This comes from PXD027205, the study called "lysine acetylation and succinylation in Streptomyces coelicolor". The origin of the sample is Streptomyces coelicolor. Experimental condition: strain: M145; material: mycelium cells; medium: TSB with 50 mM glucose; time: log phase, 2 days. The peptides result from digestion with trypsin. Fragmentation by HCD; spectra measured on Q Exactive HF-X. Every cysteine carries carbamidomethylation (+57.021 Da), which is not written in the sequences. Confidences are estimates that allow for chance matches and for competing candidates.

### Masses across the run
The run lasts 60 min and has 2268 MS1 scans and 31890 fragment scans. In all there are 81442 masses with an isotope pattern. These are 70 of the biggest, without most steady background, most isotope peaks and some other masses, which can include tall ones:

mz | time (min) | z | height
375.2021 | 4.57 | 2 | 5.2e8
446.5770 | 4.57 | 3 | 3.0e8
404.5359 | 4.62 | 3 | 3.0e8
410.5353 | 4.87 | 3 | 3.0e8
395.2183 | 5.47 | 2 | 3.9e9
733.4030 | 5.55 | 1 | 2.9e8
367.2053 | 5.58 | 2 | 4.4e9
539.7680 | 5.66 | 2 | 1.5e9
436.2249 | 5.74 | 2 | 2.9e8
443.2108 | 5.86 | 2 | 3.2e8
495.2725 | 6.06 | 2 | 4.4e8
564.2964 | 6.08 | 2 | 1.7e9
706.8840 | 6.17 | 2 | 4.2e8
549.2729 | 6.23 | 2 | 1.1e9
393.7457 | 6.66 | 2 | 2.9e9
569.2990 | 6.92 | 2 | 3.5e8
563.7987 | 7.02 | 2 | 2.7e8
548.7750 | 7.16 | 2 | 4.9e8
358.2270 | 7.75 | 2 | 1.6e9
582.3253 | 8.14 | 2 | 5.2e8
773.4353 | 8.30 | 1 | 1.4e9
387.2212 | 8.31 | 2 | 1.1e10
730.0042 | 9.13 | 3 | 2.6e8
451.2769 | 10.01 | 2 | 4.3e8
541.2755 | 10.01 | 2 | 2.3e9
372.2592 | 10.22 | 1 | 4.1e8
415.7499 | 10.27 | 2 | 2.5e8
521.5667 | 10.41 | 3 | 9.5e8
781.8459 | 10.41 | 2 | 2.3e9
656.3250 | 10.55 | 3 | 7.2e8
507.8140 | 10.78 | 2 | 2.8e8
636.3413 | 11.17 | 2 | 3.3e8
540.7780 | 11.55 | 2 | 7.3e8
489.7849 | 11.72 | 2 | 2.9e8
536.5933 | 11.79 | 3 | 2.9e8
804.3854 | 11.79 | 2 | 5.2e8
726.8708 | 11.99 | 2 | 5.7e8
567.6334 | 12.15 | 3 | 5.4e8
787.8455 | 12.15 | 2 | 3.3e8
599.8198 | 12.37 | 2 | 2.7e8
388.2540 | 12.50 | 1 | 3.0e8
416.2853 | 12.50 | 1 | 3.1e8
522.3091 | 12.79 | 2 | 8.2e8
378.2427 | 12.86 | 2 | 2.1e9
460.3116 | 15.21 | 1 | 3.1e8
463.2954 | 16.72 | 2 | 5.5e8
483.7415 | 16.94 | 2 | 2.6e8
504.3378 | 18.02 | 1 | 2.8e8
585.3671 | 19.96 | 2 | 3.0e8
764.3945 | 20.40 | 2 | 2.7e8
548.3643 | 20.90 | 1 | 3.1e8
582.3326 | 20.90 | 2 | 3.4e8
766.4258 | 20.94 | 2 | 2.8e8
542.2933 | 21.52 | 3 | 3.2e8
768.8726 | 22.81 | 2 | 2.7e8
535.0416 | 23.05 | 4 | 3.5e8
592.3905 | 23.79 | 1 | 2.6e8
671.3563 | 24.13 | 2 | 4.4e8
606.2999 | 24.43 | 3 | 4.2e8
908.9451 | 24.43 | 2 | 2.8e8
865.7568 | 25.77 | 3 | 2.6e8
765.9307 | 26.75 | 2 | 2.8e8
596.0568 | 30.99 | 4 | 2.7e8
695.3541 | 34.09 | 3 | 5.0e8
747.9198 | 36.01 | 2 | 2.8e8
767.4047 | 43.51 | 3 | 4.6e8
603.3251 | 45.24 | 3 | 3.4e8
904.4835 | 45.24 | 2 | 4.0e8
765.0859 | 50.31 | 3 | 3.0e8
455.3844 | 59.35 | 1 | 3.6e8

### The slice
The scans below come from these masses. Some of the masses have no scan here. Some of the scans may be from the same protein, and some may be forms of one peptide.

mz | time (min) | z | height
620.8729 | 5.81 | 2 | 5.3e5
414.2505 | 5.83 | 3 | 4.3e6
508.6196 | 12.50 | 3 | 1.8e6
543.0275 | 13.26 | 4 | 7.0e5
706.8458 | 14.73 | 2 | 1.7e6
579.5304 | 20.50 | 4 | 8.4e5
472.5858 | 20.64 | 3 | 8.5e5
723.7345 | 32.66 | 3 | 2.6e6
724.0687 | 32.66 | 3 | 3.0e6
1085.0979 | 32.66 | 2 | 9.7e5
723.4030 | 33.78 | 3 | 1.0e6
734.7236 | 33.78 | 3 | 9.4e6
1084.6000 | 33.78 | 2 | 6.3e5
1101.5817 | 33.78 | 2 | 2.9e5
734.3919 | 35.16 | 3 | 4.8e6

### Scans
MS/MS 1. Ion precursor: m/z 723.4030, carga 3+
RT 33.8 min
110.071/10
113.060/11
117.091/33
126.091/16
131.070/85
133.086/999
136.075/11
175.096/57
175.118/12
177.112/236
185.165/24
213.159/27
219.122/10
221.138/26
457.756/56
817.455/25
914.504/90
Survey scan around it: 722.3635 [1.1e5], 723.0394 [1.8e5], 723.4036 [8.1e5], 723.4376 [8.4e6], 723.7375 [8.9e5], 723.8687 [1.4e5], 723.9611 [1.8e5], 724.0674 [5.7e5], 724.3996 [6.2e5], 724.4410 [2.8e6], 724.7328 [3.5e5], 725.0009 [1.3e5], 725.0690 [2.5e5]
Candidate: IVITGDVTQVDLPGGTK[Acetyl]SGLR
How sure: 60%
Other candidates: other (40%)
Ions assigned:
110.071/10 ?
113.060/11 ?
117.091/33 ?
126.091/16 Imm-K(ac)-NH3
131.070/85 ?
133.086/999 ?
136.075/11 ?
175.096/57 ?
175.118/12 y_1
177.112/236 ?
185.165/24 a_2
213.159/27 b_2
219.122/10 ?
221.138/26 ?
457.756/56 y_9²⁺
817.455/25 y_8
914.504/90 y_9

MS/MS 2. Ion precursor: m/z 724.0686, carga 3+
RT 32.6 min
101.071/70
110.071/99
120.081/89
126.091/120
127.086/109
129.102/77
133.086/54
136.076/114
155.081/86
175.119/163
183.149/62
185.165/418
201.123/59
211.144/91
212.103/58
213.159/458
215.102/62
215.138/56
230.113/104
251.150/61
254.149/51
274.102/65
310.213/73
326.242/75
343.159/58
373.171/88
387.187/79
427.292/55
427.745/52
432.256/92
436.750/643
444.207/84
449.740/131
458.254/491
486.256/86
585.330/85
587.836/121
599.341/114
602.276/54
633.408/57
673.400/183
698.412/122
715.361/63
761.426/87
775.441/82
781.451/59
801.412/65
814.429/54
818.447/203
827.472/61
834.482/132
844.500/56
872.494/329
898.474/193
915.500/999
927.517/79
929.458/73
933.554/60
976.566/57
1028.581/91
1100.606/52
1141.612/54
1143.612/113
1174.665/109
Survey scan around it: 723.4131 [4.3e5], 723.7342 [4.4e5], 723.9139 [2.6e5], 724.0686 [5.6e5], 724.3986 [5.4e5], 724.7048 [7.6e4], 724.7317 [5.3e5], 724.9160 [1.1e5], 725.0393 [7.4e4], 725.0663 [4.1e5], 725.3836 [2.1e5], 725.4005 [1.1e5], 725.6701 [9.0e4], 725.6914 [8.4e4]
Candidate: IVITGDVTQVDLPGGTK[Acetyl]SGLR picked at isotope +2
How sure: 80%
Other candidates: other (20%)
Ions assigned:
101.071/70 Imm-Q
110.071/99 ?
120.081/89 ?
126.091/120 Imm-K(ac)-NH3
127.086/109 ?
129.102/77 ?
133.086/54 ?
136.076/114 ?
155.081/86 ?
175.119/163 y_1
183.149/62 ?
185.165/418 a_2
201.123/59 ?
211.144/91 ?
212.103/58 int(PGG)
213.159/458 b_2
215.102/62 ?
215.138/56 ?
230.113/104 ?
251.150/61 ?
254.149/51 ?
274.102/65 int(TGD)
310.213/73 ?
326.242/75 b_3
343.159/58 int(QVD)
373.171/88 int(TGDV)
387.187/79 int(ITGD)
427.292/55 b_4
427.745/52 ?
432.256/92 y_4
436.750/643 ?
444.207/84 int(DVTQ)
449.740/131 ?
458.254/491 ?
486.256/86 ?
585.330/85 y_5-NH3
587.836/121 ?
599.341/114 b_6
602.276/54 ?
633.408/57 ?
673.400/183 ?
698.412/122 b_7
715.361/63 ?
761.426/87 ?
775.441/82 ?
781.451/59 b_8-H2O
801.412/65 ?
814.429/54 ?
818.447/203 ?
827.472/61 ?
834.482/132 ?
844.500/56 ?
872.494/329 ?
898.474/193 ?
915.500/999 ?
927.517/79 b_9
929.458/73 ?
933.554/60 ?
976.566/57 ?
1028.581/91 ?
1100.606/52 ?
1141.612/54 b_11
1143.612/113 ?
1174.665/109 ?

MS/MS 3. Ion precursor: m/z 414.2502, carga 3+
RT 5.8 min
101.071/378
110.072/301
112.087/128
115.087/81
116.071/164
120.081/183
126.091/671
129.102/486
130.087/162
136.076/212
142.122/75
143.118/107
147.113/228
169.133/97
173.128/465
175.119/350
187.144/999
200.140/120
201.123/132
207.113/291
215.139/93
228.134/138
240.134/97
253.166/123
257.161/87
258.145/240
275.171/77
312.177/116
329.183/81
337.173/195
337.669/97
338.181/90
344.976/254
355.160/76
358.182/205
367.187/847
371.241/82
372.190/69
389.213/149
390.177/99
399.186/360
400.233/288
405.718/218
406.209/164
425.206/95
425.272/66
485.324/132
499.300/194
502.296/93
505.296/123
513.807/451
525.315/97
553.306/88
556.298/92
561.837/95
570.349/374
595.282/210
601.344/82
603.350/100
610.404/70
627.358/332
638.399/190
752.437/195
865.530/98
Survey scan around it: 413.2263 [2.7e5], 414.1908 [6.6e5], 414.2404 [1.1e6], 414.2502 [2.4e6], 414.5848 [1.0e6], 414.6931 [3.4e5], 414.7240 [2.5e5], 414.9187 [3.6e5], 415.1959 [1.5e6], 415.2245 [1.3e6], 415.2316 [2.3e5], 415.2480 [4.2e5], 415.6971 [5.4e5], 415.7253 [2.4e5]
Candidate: TIRPK[Acetyl]TLNQK
How sure: 99%
Ions assigned:
101.071/378 Imm-Q
110.072/301 ?
112.087/128 Imm-R-NH3
115.087/81 ?
116.071/164 ?
120.081/183 ?
126.091/671 Imm-K(ac)-NH3
129.102/486 y_1-H2O
130.087/162 y_1-NH3
136.076/212 ?
142.122/75 ?
143.118/107 Imm-K(ac)
147.113/228 y_1
169.133/97 ?
173.128/465 ?
175.119/350 ?
187.144/999 a_2
200.140/120 ?
201.123/132 ?
207.113/291 ?
215.139/93 b_2
228.134/138 ?
240.134/97 ?
253.166/123 ?
257.161/87 y_2-H2O
258.145/240 y_2-NH3
275.171/77 y_2
312.177/116 ?
329.183/81 int(TLN)
337.173/195 ?
337.669/97 ?
338.181/90 ?
344.976/254 ?
355.160/76 ?
358.182/205 ?
367.187/847 ?
371.241/82 b_3
372.190/69 y_3-NH3
389.213/149 y_3
390.177/99 ?
399.186/360 ?
400.233/288 ?
405.718/218 ?
406.209/164 ?
425.206/95 ?
425.272/66 ?
485.324/132 ?
499.300/194 ?
502.296/93 y_4
505.296/123 y_8-NH3²⁺
513.807/451 y_8²⁺
525.315/97 int(RPK[Acetyl]T)
553.306/88 ?
556.298/92 ?
561.837/95 y_9-NH3²⁺
570.349/374 y_9²⁺
595.282/210 ?
601.344/82 ?
603.350/100 y_5
610.404/70 a_5
627.358/332 ?
638.399/190 b_5
752.437/195 ?
865.530/98 ?

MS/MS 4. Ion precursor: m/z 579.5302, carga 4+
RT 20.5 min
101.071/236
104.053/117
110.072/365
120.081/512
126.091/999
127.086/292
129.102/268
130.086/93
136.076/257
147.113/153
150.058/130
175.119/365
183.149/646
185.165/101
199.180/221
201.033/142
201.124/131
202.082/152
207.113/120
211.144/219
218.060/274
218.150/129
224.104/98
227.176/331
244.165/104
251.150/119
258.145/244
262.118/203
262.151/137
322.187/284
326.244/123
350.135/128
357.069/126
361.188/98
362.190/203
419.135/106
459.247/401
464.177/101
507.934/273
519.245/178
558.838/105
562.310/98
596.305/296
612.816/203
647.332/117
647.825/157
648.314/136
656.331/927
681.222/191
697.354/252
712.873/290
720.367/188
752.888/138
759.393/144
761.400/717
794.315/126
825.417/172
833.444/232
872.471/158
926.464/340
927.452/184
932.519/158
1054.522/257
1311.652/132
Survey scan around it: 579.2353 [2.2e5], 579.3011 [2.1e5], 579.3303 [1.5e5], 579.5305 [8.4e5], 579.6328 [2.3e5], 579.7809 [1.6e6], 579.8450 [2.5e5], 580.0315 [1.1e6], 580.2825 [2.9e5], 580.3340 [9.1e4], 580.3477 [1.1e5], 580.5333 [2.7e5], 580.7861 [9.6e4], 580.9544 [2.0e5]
Candidate: GCNSFDLPISK[Acetyl]QTQTHHFR
How sure: 99%
Ions assigned:
101.071/236 Imm-Q
104.053/117 ?
110.072/365 Imm-H
120.081/512 Imm-F
126.091/999 Imm-K(ac)-NH3
127.086/292 ?
129.102/268 ?
130.086/93 ?
136.076/257 ?
147.113/153 ?
150.058/130 ?
175.119/365 y_1
183.149/646 int(LP-CO)
185.165/101 ?
199.180/221 ?
201.033/142 ?
201.124/131 int(IS)
202.082/152 int(NS)
207.113/120 ?
211.144/219 int(LP)
218.060/274 b_2
218.150/129 ?
224.104/98 ?
227.176/331 ?
244.165/104 ?
251.150/119 ?
258.145/244 int(SK[Acetyl])
262.118/203 ?
262.151/137 ?
322.187/284 y_2
326.244/123 ?
350.135/128 int(SFD)
357.069/126 ?
361.188/98 ?
362.190/203 ?
419.135/106 b_4
459.247/401 y_3
464.177/101 int(NSFD)
507.934/273 y_12³⁺
519.245/178 y_8-NH3²⁺
558.838/105 ?
562.310/98 ?
596.305/296 y_4
612.816/203 y_9²⁺
647.332/117 y_10-H2O²⁺
647.825/157 ?
648.314/136 ?
656.331/927 y_10²⁺
681.222/191 ?
697.354/252 y_5
712.873/290 y_11²⁺
720.367/188 ?
752.888/138 y_12-NH3²⁺
759.393/144 ?
761.400/717 y_12²⁺
794.315/126 b_7
825.417/172 y_6
833.444/232 ?
872.471/158 ?
926.464/340 y_7
927.452/184 ?
932.519/158 ?
1054.522/257 y_8
1311.652/132 y_10

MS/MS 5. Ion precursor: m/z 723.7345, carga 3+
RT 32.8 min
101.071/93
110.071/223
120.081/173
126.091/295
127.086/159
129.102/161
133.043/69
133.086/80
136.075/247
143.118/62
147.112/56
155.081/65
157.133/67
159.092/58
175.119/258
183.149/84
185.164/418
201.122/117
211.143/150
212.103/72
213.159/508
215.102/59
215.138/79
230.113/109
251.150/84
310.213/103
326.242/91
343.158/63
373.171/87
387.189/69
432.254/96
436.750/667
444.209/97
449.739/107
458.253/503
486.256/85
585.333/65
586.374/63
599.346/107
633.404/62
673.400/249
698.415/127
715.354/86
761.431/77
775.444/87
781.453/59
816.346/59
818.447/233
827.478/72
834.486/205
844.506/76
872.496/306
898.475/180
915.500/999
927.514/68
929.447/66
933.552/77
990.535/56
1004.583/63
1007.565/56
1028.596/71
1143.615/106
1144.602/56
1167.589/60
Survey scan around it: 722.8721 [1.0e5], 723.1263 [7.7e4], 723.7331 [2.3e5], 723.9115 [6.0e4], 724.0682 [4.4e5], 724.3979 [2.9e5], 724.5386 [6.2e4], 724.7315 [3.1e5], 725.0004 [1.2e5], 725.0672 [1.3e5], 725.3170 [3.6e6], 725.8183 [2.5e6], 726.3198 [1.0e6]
Candidate: IVITGDVTQVDLPGGTK[Carbamyl]SGLR
How sure: 90%
Ions assigned:
101.071/93 Imm-Q
110.071/223 ?
120.081/173 ?
126.091/295 ?
127.086/159 int(PG-CO)
129.102/161 ?
133.043/69 ?
133.086/80 ?
136.075/247 ?
143.118/62 ?
147.112/56 ?
155.081/65 int(PG)
157.133/67 ?
159.092/58 ?
175.119/258 y_1
183.149/84 int(LP-CO)
185.164/418 a_2
201.122/117 int(VT)
211.143/150 int(LP)
212.103/72 int(PGG)
213.159/508 b_2
215.102/59 int(DV)
215.138/79 int(IT)
230.113/109 int(TQ)
251.150/84 ?
310.213/103 ?
326.242/91 b_3
343.158/63 int(QVD)
373.171/87 int(TGDV)
387.189/69 int(ITGD)
432.254/96 y_4
436.750/667 ?
444.209/97 int(DVTQ)
449.739/107 y_9-NH3²⁺
458.253/503 y_9²⁺
486.256/85 ?
585.333/65 ?
586.374/63 ?
599.346/107 b_6
633.404/62 ?
673.400/249 ?
698.415/127 b_7
715.354/86 ?
761.431/77 y_7
775.444/87 ?
781.453/59 b_8-H2O
816.346/59 ?
818.447/233 y_8
827.478/72 ?
834.486/205 ?
844.506/76 ?
872.496/306 ?
898.475/180 y_9-NH3
915.500/999 y_9
927.514/68 b_9
929.447/66 ?
933.552/77 ?
990.535/56 ?
1004.583/63 ?
1007.565/56 ?
1028.596/71 y_10
1143.615/106 y_11
1144.602/56 ?
1167.589/60 ?

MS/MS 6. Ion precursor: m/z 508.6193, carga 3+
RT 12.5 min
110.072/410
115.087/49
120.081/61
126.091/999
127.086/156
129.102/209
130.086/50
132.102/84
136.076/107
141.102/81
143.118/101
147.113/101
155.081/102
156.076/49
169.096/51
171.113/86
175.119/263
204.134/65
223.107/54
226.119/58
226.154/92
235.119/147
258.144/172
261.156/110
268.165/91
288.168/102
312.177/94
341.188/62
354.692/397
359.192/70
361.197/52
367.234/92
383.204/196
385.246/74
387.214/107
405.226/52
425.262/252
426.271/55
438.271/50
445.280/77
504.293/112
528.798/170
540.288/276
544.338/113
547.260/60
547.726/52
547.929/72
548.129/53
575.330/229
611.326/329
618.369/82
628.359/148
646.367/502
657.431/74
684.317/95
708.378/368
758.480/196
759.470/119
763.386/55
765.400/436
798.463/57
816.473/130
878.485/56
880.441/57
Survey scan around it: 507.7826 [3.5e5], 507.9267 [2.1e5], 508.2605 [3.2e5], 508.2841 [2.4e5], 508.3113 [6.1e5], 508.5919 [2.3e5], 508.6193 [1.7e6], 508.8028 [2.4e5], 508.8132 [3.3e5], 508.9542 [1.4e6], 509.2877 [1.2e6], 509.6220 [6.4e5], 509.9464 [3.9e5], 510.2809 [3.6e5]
Candidate: HPK[Acetyl]VAALGPADLHR
How sure: 99%
Ions assigned:
110.072/410 Imm-H
115.087/49 ?
120.081/61 ?
126.091/999 Imm-K(ac)-NH3
127.086/156 int(GP-CO)
129.102/209 ?
130.086/50 ?
132.102/84 ?
136.076/107 ?
141.102/81 int(PA-CO)
143.118/101 Imm-K(ac)
147.113/101 ?
155.081/102 int(GP)
156.076/49 ?
169.096/51 int(PA)
171.113/86 int(VA)
175.119/263 y_1
204.134/65 ?
223.107/54 ?
226.119/58 int(GPA)
226.154/92 ?
235.119/147 b_2
258.144/172 ?
261.156/110 ?
268.165/91 int(PK[Acetyl])
288.168/102 b_5²⁺
312.177/94 y_2
341.188/62 ?
354.692/397 y_6²⁺
359.192/70 ?
361.197/52 ?
367.234/92 int(PK[Acetyl]V)
383.204/196 y_7²⁺
385.246/74 ?
387.214/107 b_3-H2O
405.226/52 b_3
425.262/252 y_3
426.271/55 ?
438.271/50 int(PK[Acetyl]VA)
445.280/77 ?
504.293/112 b_4
528.798/170 ?
540.288/276 y_4
544.338/113 ?
547.260/60 ?
547.726/52 ?
547.929/72 ?
548.129/53 ?
575.330/229 b_5
611.326/329 y_5
618.369/82 a_6
628.359/148 b_6-H2O
646.367/502 b_6
657.431/74 ?
684.317/95 ?
708.378/368 y_6
758.480/196 ?
759.470/119 ?
763.386/55 ?
765.400/436 y_7
798.463/57 b_8-H2O
816.473/130 b_8
878.485/56 y_8
880.441/57 ?

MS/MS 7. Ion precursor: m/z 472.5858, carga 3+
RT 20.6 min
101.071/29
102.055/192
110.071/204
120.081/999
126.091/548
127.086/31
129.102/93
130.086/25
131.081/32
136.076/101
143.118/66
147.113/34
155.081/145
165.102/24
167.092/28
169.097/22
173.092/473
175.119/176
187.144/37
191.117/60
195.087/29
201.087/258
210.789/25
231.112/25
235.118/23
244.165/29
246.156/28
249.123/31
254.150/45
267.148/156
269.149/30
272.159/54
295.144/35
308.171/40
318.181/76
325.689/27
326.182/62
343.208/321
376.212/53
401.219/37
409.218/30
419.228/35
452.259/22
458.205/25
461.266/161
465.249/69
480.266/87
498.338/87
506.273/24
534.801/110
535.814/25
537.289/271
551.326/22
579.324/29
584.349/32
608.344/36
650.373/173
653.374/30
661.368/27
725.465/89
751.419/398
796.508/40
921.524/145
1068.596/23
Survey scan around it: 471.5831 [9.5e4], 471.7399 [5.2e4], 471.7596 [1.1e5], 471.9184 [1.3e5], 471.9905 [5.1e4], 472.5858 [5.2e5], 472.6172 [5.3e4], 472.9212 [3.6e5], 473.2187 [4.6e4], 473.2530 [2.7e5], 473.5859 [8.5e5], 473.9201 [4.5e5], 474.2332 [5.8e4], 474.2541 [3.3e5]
Candidate: AEFFK[Acetyl]TLGHPAR
How sure: 99%
Ions assigned:
101.071/29 ?
102.055/192 Imm-E
110.071/204 Imm-H
120.081/999 Imm-F
126.091/548 Imm-K(ac)-NH3
127.086/31 ?
129.102/93 ?
130.086/25 ?
131.081/32 ?
136.076/101 ?
143.118/66 Imm-K(ac)
147.113/34 ?
155.081/145 ?
165.102/24 ?
167.092/28 int(GH-CO)
169.097/22 int(PA)
173.092/473 a_2
175.119/176 y_1
187.144/37 ?
191.117/60 ?
195.087/29 int(GH)
201.087/258 b_2
210.789/25 ?
231.112/25 ?
235.118/23 int(HP)
244.165/29 int(K[Acetyl]T-CO)
246.156/28 y_2
249.123/31 ?
254.150/45 int(K[Acetyl]T-H2O)
267.148/156 int(FF-CO)
269.149/30 y_5²⁺
272.159/54 int(K[Acetyl]T)
295.144/35 int(FF)
308.171/40 int(LGH)
318.181/76 int(FK[Acetyl])
325.689/27 y_6²⁺
326.182/62 y_3-NH3
343.208/321 y_3
376.212/53 y_7²⁺
401.219/37 int(FK[Acetyl]T-H2O)
409.218/30 int(TLGH)
419.228/35 int(FK[Acetyl]T)
452.259/22 y_8-H2O²⁺
458.205/25 ?
461.266/161 y_8²⁺
465.249/69 int(FFK[Acetyl])
480.266/87 y_4
498.338/87 ?
506.273/24 ?
534.801/110 y_9²⁺
535.814/25 ?
537.289/271 y_5
551.326/22 ?
579.324/29 ?
584.349/32 ?
608.344/36 ?
650.373/173 y_6
653.374/30 ?
661.368/27 ?
725.465/89 ?
751.419/398 y_7
796.508/40 ?
921.524/145 y_8
1068.596/23 y_9

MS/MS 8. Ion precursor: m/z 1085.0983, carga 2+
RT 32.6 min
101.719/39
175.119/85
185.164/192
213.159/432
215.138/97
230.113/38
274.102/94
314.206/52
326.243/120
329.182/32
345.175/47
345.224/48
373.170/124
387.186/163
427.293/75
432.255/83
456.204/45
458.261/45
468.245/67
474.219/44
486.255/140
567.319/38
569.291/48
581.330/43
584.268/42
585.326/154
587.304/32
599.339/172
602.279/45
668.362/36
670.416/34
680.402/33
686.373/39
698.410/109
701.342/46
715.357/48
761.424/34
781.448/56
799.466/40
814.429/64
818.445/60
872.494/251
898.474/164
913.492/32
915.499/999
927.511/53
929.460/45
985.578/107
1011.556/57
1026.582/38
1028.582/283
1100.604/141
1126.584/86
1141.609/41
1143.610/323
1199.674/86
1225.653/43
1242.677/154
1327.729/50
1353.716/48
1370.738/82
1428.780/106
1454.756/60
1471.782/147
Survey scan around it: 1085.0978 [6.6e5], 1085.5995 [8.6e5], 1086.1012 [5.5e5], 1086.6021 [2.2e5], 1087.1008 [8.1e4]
The same neutral mass as scan 5, in a different charge state and at about the same time. Recurring here: that scan's b_9, y_1, y_4, y_7, y_8, y_9, y_10 and y_11.
Candidate: IVITGDVTQVDLPGGTK[Carbamyl]SGLR
How sure: 85%
Other candidates: other (15%)
Ions assigned:
101.719/39 ?
175.119/85 y_1
185.164/192 a_2
213.159/432 b_2
215.138/97 int(IT)
230.113/38 int(TQ)
274.102/94 int(TGD)
314.206/52 int(VIT)
326.243/120 b_3
329.182/32 int(VTQ)
345.175/47 ?
345.224/48 y_3
373.170/124 int(TGDV)
387.186/163 int(ITGD)
427.293/75 b_4
432.255/83 y_4
456.204/45 ?
458.261/45 ?
468.245/67 ?
474.219/44 ?
486.255/140 ?
567.319/38 ?
569.291/48 ?
581.330/43 b_6-H2O
584.268/42 ?
585.326/154 ?
587.304/32 ?
599.339/172 b_6
602.279/45 ?
668.362/36 ?
670.416/34 a_7
680.402/33 b_7-H2O
686.373/39 ?
698.410/109 b_7
701.342/46 ?
715.357/48 ?
761.424/34 y_7
781.448/56 b_8-H2O
799.466/40 ?
814.429/64 ?
818.445/60 y_8
872.494/251 ?
898.474/164 y_9-NH3
913.492/32 ?
915.499/999 y_9
927.511/53 b_9
929.460/45 ?
985.578/107 ?
1011.556/57 y_10-NH3
1026.582/38 b_10
1028.582/283 y_10
1100.604/141 ?
1126.584/86 y_11-NH3
1141.609/41 b_11
1143.610/323 y_11
1199.674/86 ?
1225.653/43 y_12-NH3
1242.677/154 y_12
1327.729/50 ?
1353.716/48 y_13-NH3
1370.738/82 y_13
1428.780/106 ?
1454.756/60 y_14-NH3
1471.782/147 y_14

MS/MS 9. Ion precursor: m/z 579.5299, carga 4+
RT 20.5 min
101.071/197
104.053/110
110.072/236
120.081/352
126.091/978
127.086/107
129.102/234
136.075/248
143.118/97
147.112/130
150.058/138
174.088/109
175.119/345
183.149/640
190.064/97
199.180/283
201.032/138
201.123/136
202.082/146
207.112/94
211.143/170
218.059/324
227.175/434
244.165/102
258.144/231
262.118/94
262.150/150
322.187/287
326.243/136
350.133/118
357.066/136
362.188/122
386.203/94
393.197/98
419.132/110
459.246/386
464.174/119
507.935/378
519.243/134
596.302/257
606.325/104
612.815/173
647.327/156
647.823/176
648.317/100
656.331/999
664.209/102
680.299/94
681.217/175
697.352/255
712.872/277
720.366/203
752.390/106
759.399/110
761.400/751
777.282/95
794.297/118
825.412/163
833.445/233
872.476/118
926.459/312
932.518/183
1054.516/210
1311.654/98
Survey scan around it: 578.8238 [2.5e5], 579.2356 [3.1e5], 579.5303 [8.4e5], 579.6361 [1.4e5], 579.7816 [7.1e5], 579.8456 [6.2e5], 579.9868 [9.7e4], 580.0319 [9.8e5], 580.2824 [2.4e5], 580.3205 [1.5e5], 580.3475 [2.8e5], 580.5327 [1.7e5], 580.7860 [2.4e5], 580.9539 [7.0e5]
Same precursor as scan 4 and at about the same time. The peaks in common include that scan's y_7, y_8, y_9²⁺, y_10, y_10²⁺, y_11²⁺, y_12²⁺ and y_12³⁺.
Candidate: GCNSFDLPISK[Acetyl]QTQTHHFR
How sure: 99%
Ions assigned:
101.071/197 Imm-Q
104.053/110 ?
110.072/236 Imm-H
120.081/352 Imm-F
126.091/978 Imm-K(ac)-NH3
127.086/107 ?
129.102/234 ?
136.075/248 ?
143.118/97 Imm-K(ac)
147.112/130 ?
150.058/138 ?
174.088/109 int(NS-CO)
175.119/345 y_1
183.149/640 int(LP-CO)
190.064/97 a_2
199.180/283 ?
201.032/138 ?
201.123/136 int(IS)
202.082/146 int(NS)
207.112/94 ?
211.143/170 int(LP)
218.059/324 b_2
227.175/434 ?
244.165/102 ?
258.144/231 int(SK[Acetyl])
262.118/94 ?
262.150/150 ?
322.187/287 y_2
326.243/136 ?
350.133/118 int(SFD)
357.066/136 ?
362.188/122 ?
386.203/94 int(SK[Acetyl]Q)
393.197/98 ?
419.132/110 b_4
459.246/386 y_3
464.174/119 int(NSFD)
507.935/378 y_12³⁺
519.243/134 y_8-NH3²⁺
596.302/257 y_4
606.325/104 ?
612.815/173 y_9²⁺
647.327/156 y_10-H2O²⁺
647.823/176 y_10-NH3²⁺
648.317/100 ?
656.331/999 y_10²⁺
664.209/102 b_6-NH3
680.299/94 ?
681.217/175 ?
697.352/255 y_5
712.872/277 y_11²⁺
720.366/203 ?
752.390/106 y_12-H2O²⁺
759.399/110 ?
761.400/751 y_12²⁺
777.282/95 b_7-NH3
794.297/118 ?
825.412/163 y_6
833.445/233 ?
872.476/118 ?
926.459/312 y_7
932.518/183 ?
1054.516/210 y_8
1311.654/98 y_10

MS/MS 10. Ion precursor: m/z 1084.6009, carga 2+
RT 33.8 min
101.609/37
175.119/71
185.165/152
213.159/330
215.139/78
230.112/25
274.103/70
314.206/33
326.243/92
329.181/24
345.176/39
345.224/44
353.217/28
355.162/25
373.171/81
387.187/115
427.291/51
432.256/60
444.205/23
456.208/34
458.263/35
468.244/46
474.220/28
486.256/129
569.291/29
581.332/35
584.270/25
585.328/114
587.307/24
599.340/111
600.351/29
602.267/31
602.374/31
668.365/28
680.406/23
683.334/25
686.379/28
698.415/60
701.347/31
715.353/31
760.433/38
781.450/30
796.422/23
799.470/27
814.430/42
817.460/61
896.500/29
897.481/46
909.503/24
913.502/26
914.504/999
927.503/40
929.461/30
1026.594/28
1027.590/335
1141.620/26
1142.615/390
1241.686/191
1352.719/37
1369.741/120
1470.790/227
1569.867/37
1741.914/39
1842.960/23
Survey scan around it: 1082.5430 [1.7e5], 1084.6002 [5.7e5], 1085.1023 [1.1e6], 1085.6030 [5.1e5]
Against scan 5, the neutral mass is about 0.99 Da lighter. Recurring here: that scan's b_2, b_3, b_6, b_7, b_9, y_1 and y_4. Shifted by that mass: that scan's y_7 to 760.43, y_8 to 817.46, y_9 to 914.50, y_10 to 1027.59, y_11 to 1142.62.
Candidate: IVITGDVTQVDLPGGTK[Acetyl]SGLR
How sure: 99%
Ions assigned:
101.609/37 ?
175.119/71 y_1
185.165/152 a_2
213.159/330 b_2
215.139/78 int(IT)
230.112/25 int(TQ)
274.103/70 int(TGD)
314.206/33 int(VIT)
326.243/92 b_3
329.181/24 int(VTQ)
345.176/39 ?
345.224/44 y_3
353.217/28 ?
355.162/25 ?
373.171/81 int(TGDV)
387.187/115 int(ITGD)
427.291/51 b_4
432.256/60 y_4
444.205/23 ?
456.208/34 ?
458.263/35 ?
468.244/46 ?
474.220/28 ?
486.256/129 ?
569.291/29 ?
581.332/35 b_6-H2O
584.270/25 ?
585.328/114 y_5-NH3
587.307/24 ?
599.340/111 b_6
600.351/29 ?
602.267/31 ?
602.374/31 ?
668.365/28 ?
680.406/23 b_7-H2O
683.334/25 ?
686.379/28 y_6-NH3
698.415/60 b_7
701.347/31 ?
715.353/31 ?
760.433/38 y_7
781.450/30 b_8-H2O
796.422/23 ?
799.470/27 ?
814.430/42 ?
817.460/61 y_8
896.500/29 y_9-H2O
897.481/46 y_9-NH3
909.503/24 b_9-H2O
913.502/26 ?
914.504/999 y_9
927.503/40 b_9
929.461/30 ?
1026.594/28 b_10
1027.590/335 y_10
1141.620/26 b_11
1142.615/390 y_11
1241.686/191 y_12
1352.719/37 y_13-NH3
1369.741/120 y_13
1470.790/227 y_14
1569.867/37 y_15
1741.914/39 y_17
1842.960/23 y_18

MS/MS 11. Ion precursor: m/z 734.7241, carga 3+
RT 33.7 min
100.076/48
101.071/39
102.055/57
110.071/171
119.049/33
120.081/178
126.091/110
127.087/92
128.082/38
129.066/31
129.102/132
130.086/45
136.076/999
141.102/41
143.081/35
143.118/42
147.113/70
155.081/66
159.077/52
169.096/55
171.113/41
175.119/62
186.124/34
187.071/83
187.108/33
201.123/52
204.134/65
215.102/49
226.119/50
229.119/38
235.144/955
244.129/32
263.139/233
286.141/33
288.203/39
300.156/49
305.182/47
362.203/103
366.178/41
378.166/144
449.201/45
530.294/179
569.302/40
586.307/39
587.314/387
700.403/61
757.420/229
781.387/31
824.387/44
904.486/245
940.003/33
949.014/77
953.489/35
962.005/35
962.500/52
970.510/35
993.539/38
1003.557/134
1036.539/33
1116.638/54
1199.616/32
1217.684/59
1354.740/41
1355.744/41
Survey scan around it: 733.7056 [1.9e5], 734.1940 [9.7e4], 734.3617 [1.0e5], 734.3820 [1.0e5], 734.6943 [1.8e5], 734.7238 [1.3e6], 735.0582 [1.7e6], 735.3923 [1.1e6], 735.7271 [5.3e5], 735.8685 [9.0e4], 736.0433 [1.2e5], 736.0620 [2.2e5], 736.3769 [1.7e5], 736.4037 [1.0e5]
Candidate: YVDAIDK[Carbamyl]HTIVFGIGPAGTGK
How sure: 90%
Ions assigned:
100.076/48 ?
101.071/39 int(AG-CO)
102.055/57 ?
110.071/171 Imm-H
119.049/33 ?
120.081/178 Imm-F
126.091/110 ?
127.087/92 int(GP-CO)
128.082/38 ?
129.066/31 int(AG)
129.102/132 y_1-H2O
130.086/45 y_1-NH3
136.076/999 Imm-Y
141.102/41 int(PA-CO)
143.081/35 ?
143.118/42 int(GI-CO)
147.113/70 y_1
155.081/66 int(GP)
159.077/52 int(GT)
169.096/55 int(PA)
171.113/41 int(GI)
175.119/62 ?
186.124/34 y_2-H2O
187.071/83 int(DA)
187.108/33 y_2-NH3
201.123/52 int(ID-CO)
204.134/65 y_2
215.102/49 int(VD)
226.119/50 int(GPA)
229.119/38 int(ID)
235.144/955 a_2
244.129/32 ?
263.139/233 b_2
286.141/33 int(VDA)
288.203/39 ?
300.156/49 int(DAI)
305.182/47 y_3
362.203/103 y_4
366.178/41 ?
378.166/144 b_3
449.201/45 b_4
530.294/179 y_6
569.302/40 y_7-H2O
586.307/39 ?
587.314/387 y_7
700.403/61 y_8
757.420/229 y_9
781.387/31 ?
824.387/44 ?
904.486/245 y_10
940.003/33 ?
949.014/77 ?
953.489/35 ?
962.005/35 y_19-NH3²⁺
962.500/52 y_19-NH3²⁺ M+1
970.510/35 y_19²⁺
993.539/38 ?
1003.557/134 y_11
1036.539/33 ?
1116.638/54 y_12
1199.616/32 ?
1217.684/59 y_13
1354.740/41 y_14
1355.744/41 y_14 M+1

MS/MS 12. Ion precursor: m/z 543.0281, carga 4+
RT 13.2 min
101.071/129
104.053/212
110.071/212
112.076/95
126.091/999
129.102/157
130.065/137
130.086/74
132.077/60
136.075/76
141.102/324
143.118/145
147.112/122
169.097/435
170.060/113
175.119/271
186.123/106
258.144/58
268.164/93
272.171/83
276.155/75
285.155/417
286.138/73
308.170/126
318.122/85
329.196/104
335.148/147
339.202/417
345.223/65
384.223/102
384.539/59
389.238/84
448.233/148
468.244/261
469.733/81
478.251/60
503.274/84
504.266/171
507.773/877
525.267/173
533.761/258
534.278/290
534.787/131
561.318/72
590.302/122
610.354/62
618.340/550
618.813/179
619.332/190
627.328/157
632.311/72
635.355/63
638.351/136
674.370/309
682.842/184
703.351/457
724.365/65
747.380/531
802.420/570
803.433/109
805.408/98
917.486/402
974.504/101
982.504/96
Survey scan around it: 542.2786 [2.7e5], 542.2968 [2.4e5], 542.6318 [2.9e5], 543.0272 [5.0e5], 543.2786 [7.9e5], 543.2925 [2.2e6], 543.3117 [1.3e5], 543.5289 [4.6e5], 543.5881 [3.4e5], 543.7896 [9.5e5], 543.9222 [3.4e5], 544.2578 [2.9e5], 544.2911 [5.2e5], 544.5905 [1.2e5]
Candidate: K[Acetyl]HNLEHHQLGQMGLDLEK
How sure: 99%
Ions assigned:
101.071/129 Imm-Q
104.053/212 Imm-M
110.071/212 Imm-H
112.076/95 ?
126.091/999 Imm-K(ac)-NH3
129.102/157 y_1-H2O
130.065/137 ?
130.086/74 y_1-NH3
132.077/60 ?
136.075/76 ?
141.102/324 ?
143.118/145 a_1
147.112/122 y_1
169.097/435 ?
170.060/113 ?
175.119/271 ?
186.123/106 ?
258.144/58 y_2-H2O
268.164/93 ?
272.171/83 ?
276.155/75 y_2
285.155/417 ?
286.138/73 ?
308.170/126 b_2
318.122/85 ?
329.196/104 ?
335.148/147 ?
339.202/417 ?
345.223/65 ?
384.223/102 ?
384.539/59 ?
389.238/84 y_3
448.233/148 ?
468.244/261 ?
469.733/81 b_7²⁺
478.251/60 ?
503.274/84 ?
504.266/171 y_4
507.773/877 ?
525.267/173 ?
533.761/258 b_8²⁺
534.278/290 ?
534.787/131 ?
561.318/72 ?
590.302/122 b_9²⁺
610.354/62 ?
618.340/550 ?
618.813/179 b_10²⁺
619.332/190 ?
627.328/157 ?
632.311/72 ?
635.355/63 ?
638.351/136 ?
674.370/309 y_6
682.842/184 b_11²⁺
703.351/457 ?
724.365/65 ?
747.380/531 ?
802.420/570 ?
803.433/109 ?
805.408/98 y_7
917.486/402 ?
974.504/101 ?
982.504/96 ?

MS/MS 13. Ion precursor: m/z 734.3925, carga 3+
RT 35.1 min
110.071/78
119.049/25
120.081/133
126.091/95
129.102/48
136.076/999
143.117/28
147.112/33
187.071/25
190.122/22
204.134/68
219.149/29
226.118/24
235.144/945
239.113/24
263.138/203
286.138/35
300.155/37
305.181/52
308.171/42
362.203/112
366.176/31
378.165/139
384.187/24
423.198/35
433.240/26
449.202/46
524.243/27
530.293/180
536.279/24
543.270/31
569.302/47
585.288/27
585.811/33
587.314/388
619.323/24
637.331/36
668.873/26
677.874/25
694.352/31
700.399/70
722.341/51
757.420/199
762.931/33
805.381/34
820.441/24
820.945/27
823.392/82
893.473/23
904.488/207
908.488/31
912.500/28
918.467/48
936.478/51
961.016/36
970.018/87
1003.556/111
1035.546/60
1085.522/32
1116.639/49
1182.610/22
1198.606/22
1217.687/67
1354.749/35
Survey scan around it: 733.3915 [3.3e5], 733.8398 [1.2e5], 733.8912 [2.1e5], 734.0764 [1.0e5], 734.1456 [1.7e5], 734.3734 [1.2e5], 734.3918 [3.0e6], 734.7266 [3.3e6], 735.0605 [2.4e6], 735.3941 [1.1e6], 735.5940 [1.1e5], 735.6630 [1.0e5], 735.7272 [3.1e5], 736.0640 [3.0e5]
Against scan 11, this peptide measures about 0.99 Da lighter. The peaks in common include that scan's y_7, y_8, y_9, y_10, y_11, y_12, y_13 and y_14. Moved by the same mass, divided by the ion's charge: that scan's y_19²⁺ to 970.02.
Candidate: YVDAIDK[Acetyl]HTIVFGIGPAGTGK
How sure: 99%
Ions assigned:
110.071/78 Imm-H
119.049/25 ?
120.081/133 Imm-F
126.091/95 Imm-K(ac)-NH3
129.102/48 y_1-H2O
136.076/999 Imm-Y
143.117/28 Imm-K(ac)
147.112/33 y_1
187.071/25 int(DA)
190.122/22 ?
204.134/68 y_2
219.149/29 ?
226.118/24 int(GPA)
235.144/945 a_2
239.113/24 int(HT)
263.138/203 b_2
286.138/35 int(DK[Acetyl])
300.155/37 int(DAI)
305.181/52 y_3
308.171/42 int(K[Acetyl]H)
362.203/112 y_4
366.176/31 ?
378.165/139 b_3
384.187/24 int(PAGTG)
423.198/35 int(DK[Acetyl]H)
433.240/26 y_5
449.202/46 b_4
524.243/27 int(DK[Acetyl]HT)
530.293/180 y_6
536.279/24 int(IDK[Acetyl]H)
543.270/31 b_9²⁺
569.302/47 y_7-H2O
585.288/27 ?
585.811/33 ?
587.314/388 y_7
619.323/24 ?
637.331/36 ?
668.873/26 y_14-H2O²⁺
677.874/25 y_14²⁺
694.352/31 ?
700.399/70 y_8
722.341/51 ?
757.420/199 y_9
762.931/33 y_15²⁺
805.381/34 ?
820.441/24 y_16²⁺
820.945/27 y_16²⁺ M+1
823.392/82 ?
893.473/23 ?
904.488/207 y_10
908.488/31 ?
912.500/28 y_18²⁺
918.467/48 ?
936.478/51 ?
961.016/36 y_19-H2O²⁺
970.018/87 y_19²⁺
1003.556/111 y_11
1035.546/60 ?
1085.522/32 b_9
1116.639/49 y_12
1182.610/22 ?
1198.606/22 b_10
1217.687/67 y_13
1354.749/35 y_14

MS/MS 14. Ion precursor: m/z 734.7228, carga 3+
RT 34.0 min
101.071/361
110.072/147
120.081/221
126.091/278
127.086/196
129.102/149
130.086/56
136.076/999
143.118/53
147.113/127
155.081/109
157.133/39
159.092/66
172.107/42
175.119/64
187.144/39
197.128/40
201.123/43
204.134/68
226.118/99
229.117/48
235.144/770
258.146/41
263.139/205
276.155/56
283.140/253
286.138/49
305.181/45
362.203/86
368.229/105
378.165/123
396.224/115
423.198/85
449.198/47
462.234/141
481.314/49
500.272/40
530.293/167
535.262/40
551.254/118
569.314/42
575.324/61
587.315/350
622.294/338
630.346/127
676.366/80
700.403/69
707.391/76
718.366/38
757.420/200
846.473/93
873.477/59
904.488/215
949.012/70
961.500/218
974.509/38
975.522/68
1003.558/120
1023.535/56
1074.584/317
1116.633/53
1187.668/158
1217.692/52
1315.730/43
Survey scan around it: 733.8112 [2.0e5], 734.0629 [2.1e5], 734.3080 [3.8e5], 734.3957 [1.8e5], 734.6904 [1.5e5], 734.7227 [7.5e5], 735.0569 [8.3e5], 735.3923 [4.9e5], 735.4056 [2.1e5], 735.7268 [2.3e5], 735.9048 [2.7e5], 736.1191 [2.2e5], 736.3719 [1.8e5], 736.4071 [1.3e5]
The same precursor as scan 11 and at about the same time. Shared peaks include that scan's y_6, y_7, y_8, y_9, y_10, y_11, y_12 and y_13.
Candidate: YVDAIDK[Carbamyl]HTIVFGIGPAGTGK
How sure: 90%
Ions assigned:
101.071/361 ?
110.072/147 Imm-H
120.081/221 Imm-F
126.091/278 ?
127.086/196 int(GP-CO)
129.102/149 y_1-H2O
130.086/56 y_1-NH3
136.076/999 Imm-Y
143.118/53 ?
147.113/127 y_1
155.081/109 int(GP)
157.133/39 ?
159.092/66 ?
172.107/42 ?
175.119/64 ?
187.144/39 ?
197.128/40 ?
201.123/43 int(ID-CO)
204.134/68 y_2
226.118/99 int(GPA)
229.117/48 int(ID)
235.144/770 a_2
258.146/41 ?
263.139/205 b_2
276.155/56 ?
283.140/253 int(GPAG)
286.138/49 int(VDA)
305.181/45 y_3
362.203/86 y_4
368.229/105 ?
378.165/123 b_3
396.224/115 ?
423.198/85 ?
449.198/47 b_4
462.234/141 ?
481.314/49 ?
500.272/40 ?
530.293/167 y_6
535.262/40 ?
551.254/118 ?
569.314/42 ?
575.324/61 ?
587.315/350 y_7
622.294/338 ?
630.346/127 ?
676.366/80 ?
700.403/69 y_8
707.391/76 ?
718.366/38 ?
757.420/200 y_9
846.473/93 ?
873.477/59 ?
904.488/215 y_10
949.012/70 ?
961.500/218 y_19-H2O²⁺
974.509/38 ?
975.522/68 ?
1003.558/120 y_11
1023.535/56 ?
1074.584/317 ?
1116.633/53 y_12
1187.668/158 ?
1217.692/52 y_13
1315.730/43 ?

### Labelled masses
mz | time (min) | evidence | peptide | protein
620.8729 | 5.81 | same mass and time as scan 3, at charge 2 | TIRPK[Acetyl]TLNQK | PhoH-like protein (Q9L2L5)
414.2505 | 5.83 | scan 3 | TIRPK[Acetyl]TLNQK | PhoH-like protein (Q9L2L5)
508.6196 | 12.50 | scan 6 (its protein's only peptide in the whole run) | HPK[Acetyl]VAALGPADLHR | DNA polymerase (Q9ADH9) (rests on one peptide)
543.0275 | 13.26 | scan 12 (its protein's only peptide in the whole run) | K[Acetyl]HNLEHHQLGQMGLDLEK | tig (rests on one peptide)
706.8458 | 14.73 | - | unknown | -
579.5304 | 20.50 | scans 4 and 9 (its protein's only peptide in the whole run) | GCNSFDLPISK[Acetyl]QTQTHHFR | HTH arsR-type domain-containing protein (Q9EX32) (rests on one peptide)
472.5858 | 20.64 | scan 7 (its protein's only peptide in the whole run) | AEFFK[Acetyl]TLGHPAR | Transcriptional regulator (Q9X904) (rests on one peptide)
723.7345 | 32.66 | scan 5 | IVITGDVTQVDLPGGTK[Carbamyl]SGLR | PhoH-like protein (Q9L2L5)
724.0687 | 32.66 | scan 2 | IVITGDVTQVDLPGGTK[Acetyl]SGLR picked at isotope +2 (uncertain) | PhoH-like protein (Q9L2L5), if the peptide is right
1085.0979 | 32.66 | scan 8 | IVITGDVTQVDLPGGTK[Carbamyl]SGLR | PhoH-like protein (Q9L2L5)
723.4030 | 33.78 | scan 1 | IVITGDVTQVDLPGGTK[Acetyl]SGLR (uncertain) | PhoH-like protein (Q9L2L5), if the peptide is right
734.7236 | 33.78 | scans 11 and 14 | YVDAIDK[Carbamyl]HTIVFGIGPAGTGK | PhoH-like protein (Q9L2L5)
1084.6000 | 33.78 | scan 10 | IVITGDVTQVDLPGGTK[Acetyl]SGLR | PhoH-like protein (Q9L2L5)
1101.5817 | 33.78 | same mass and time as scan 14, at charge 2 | YVDAIDK[Carbamyl]HTIVFGIGPAGTGK | PhoH-like protein (Q9L2L5)
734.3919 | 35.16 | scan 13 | YVDAIDK[Acetyl]HTIVFGIGPAGTGK | PhoH-like protein (Q9L2L5)

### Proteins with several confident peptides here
- Scans 3, 5, 8, 10, 11, 13 and 14: 3 peptides of PhoH-like protein (SCO2532, Q9L2L5). These scans cover residues 127-136, 138-158 and 275-295 of its 359 residues. Scans 1 and 2 may belong here too.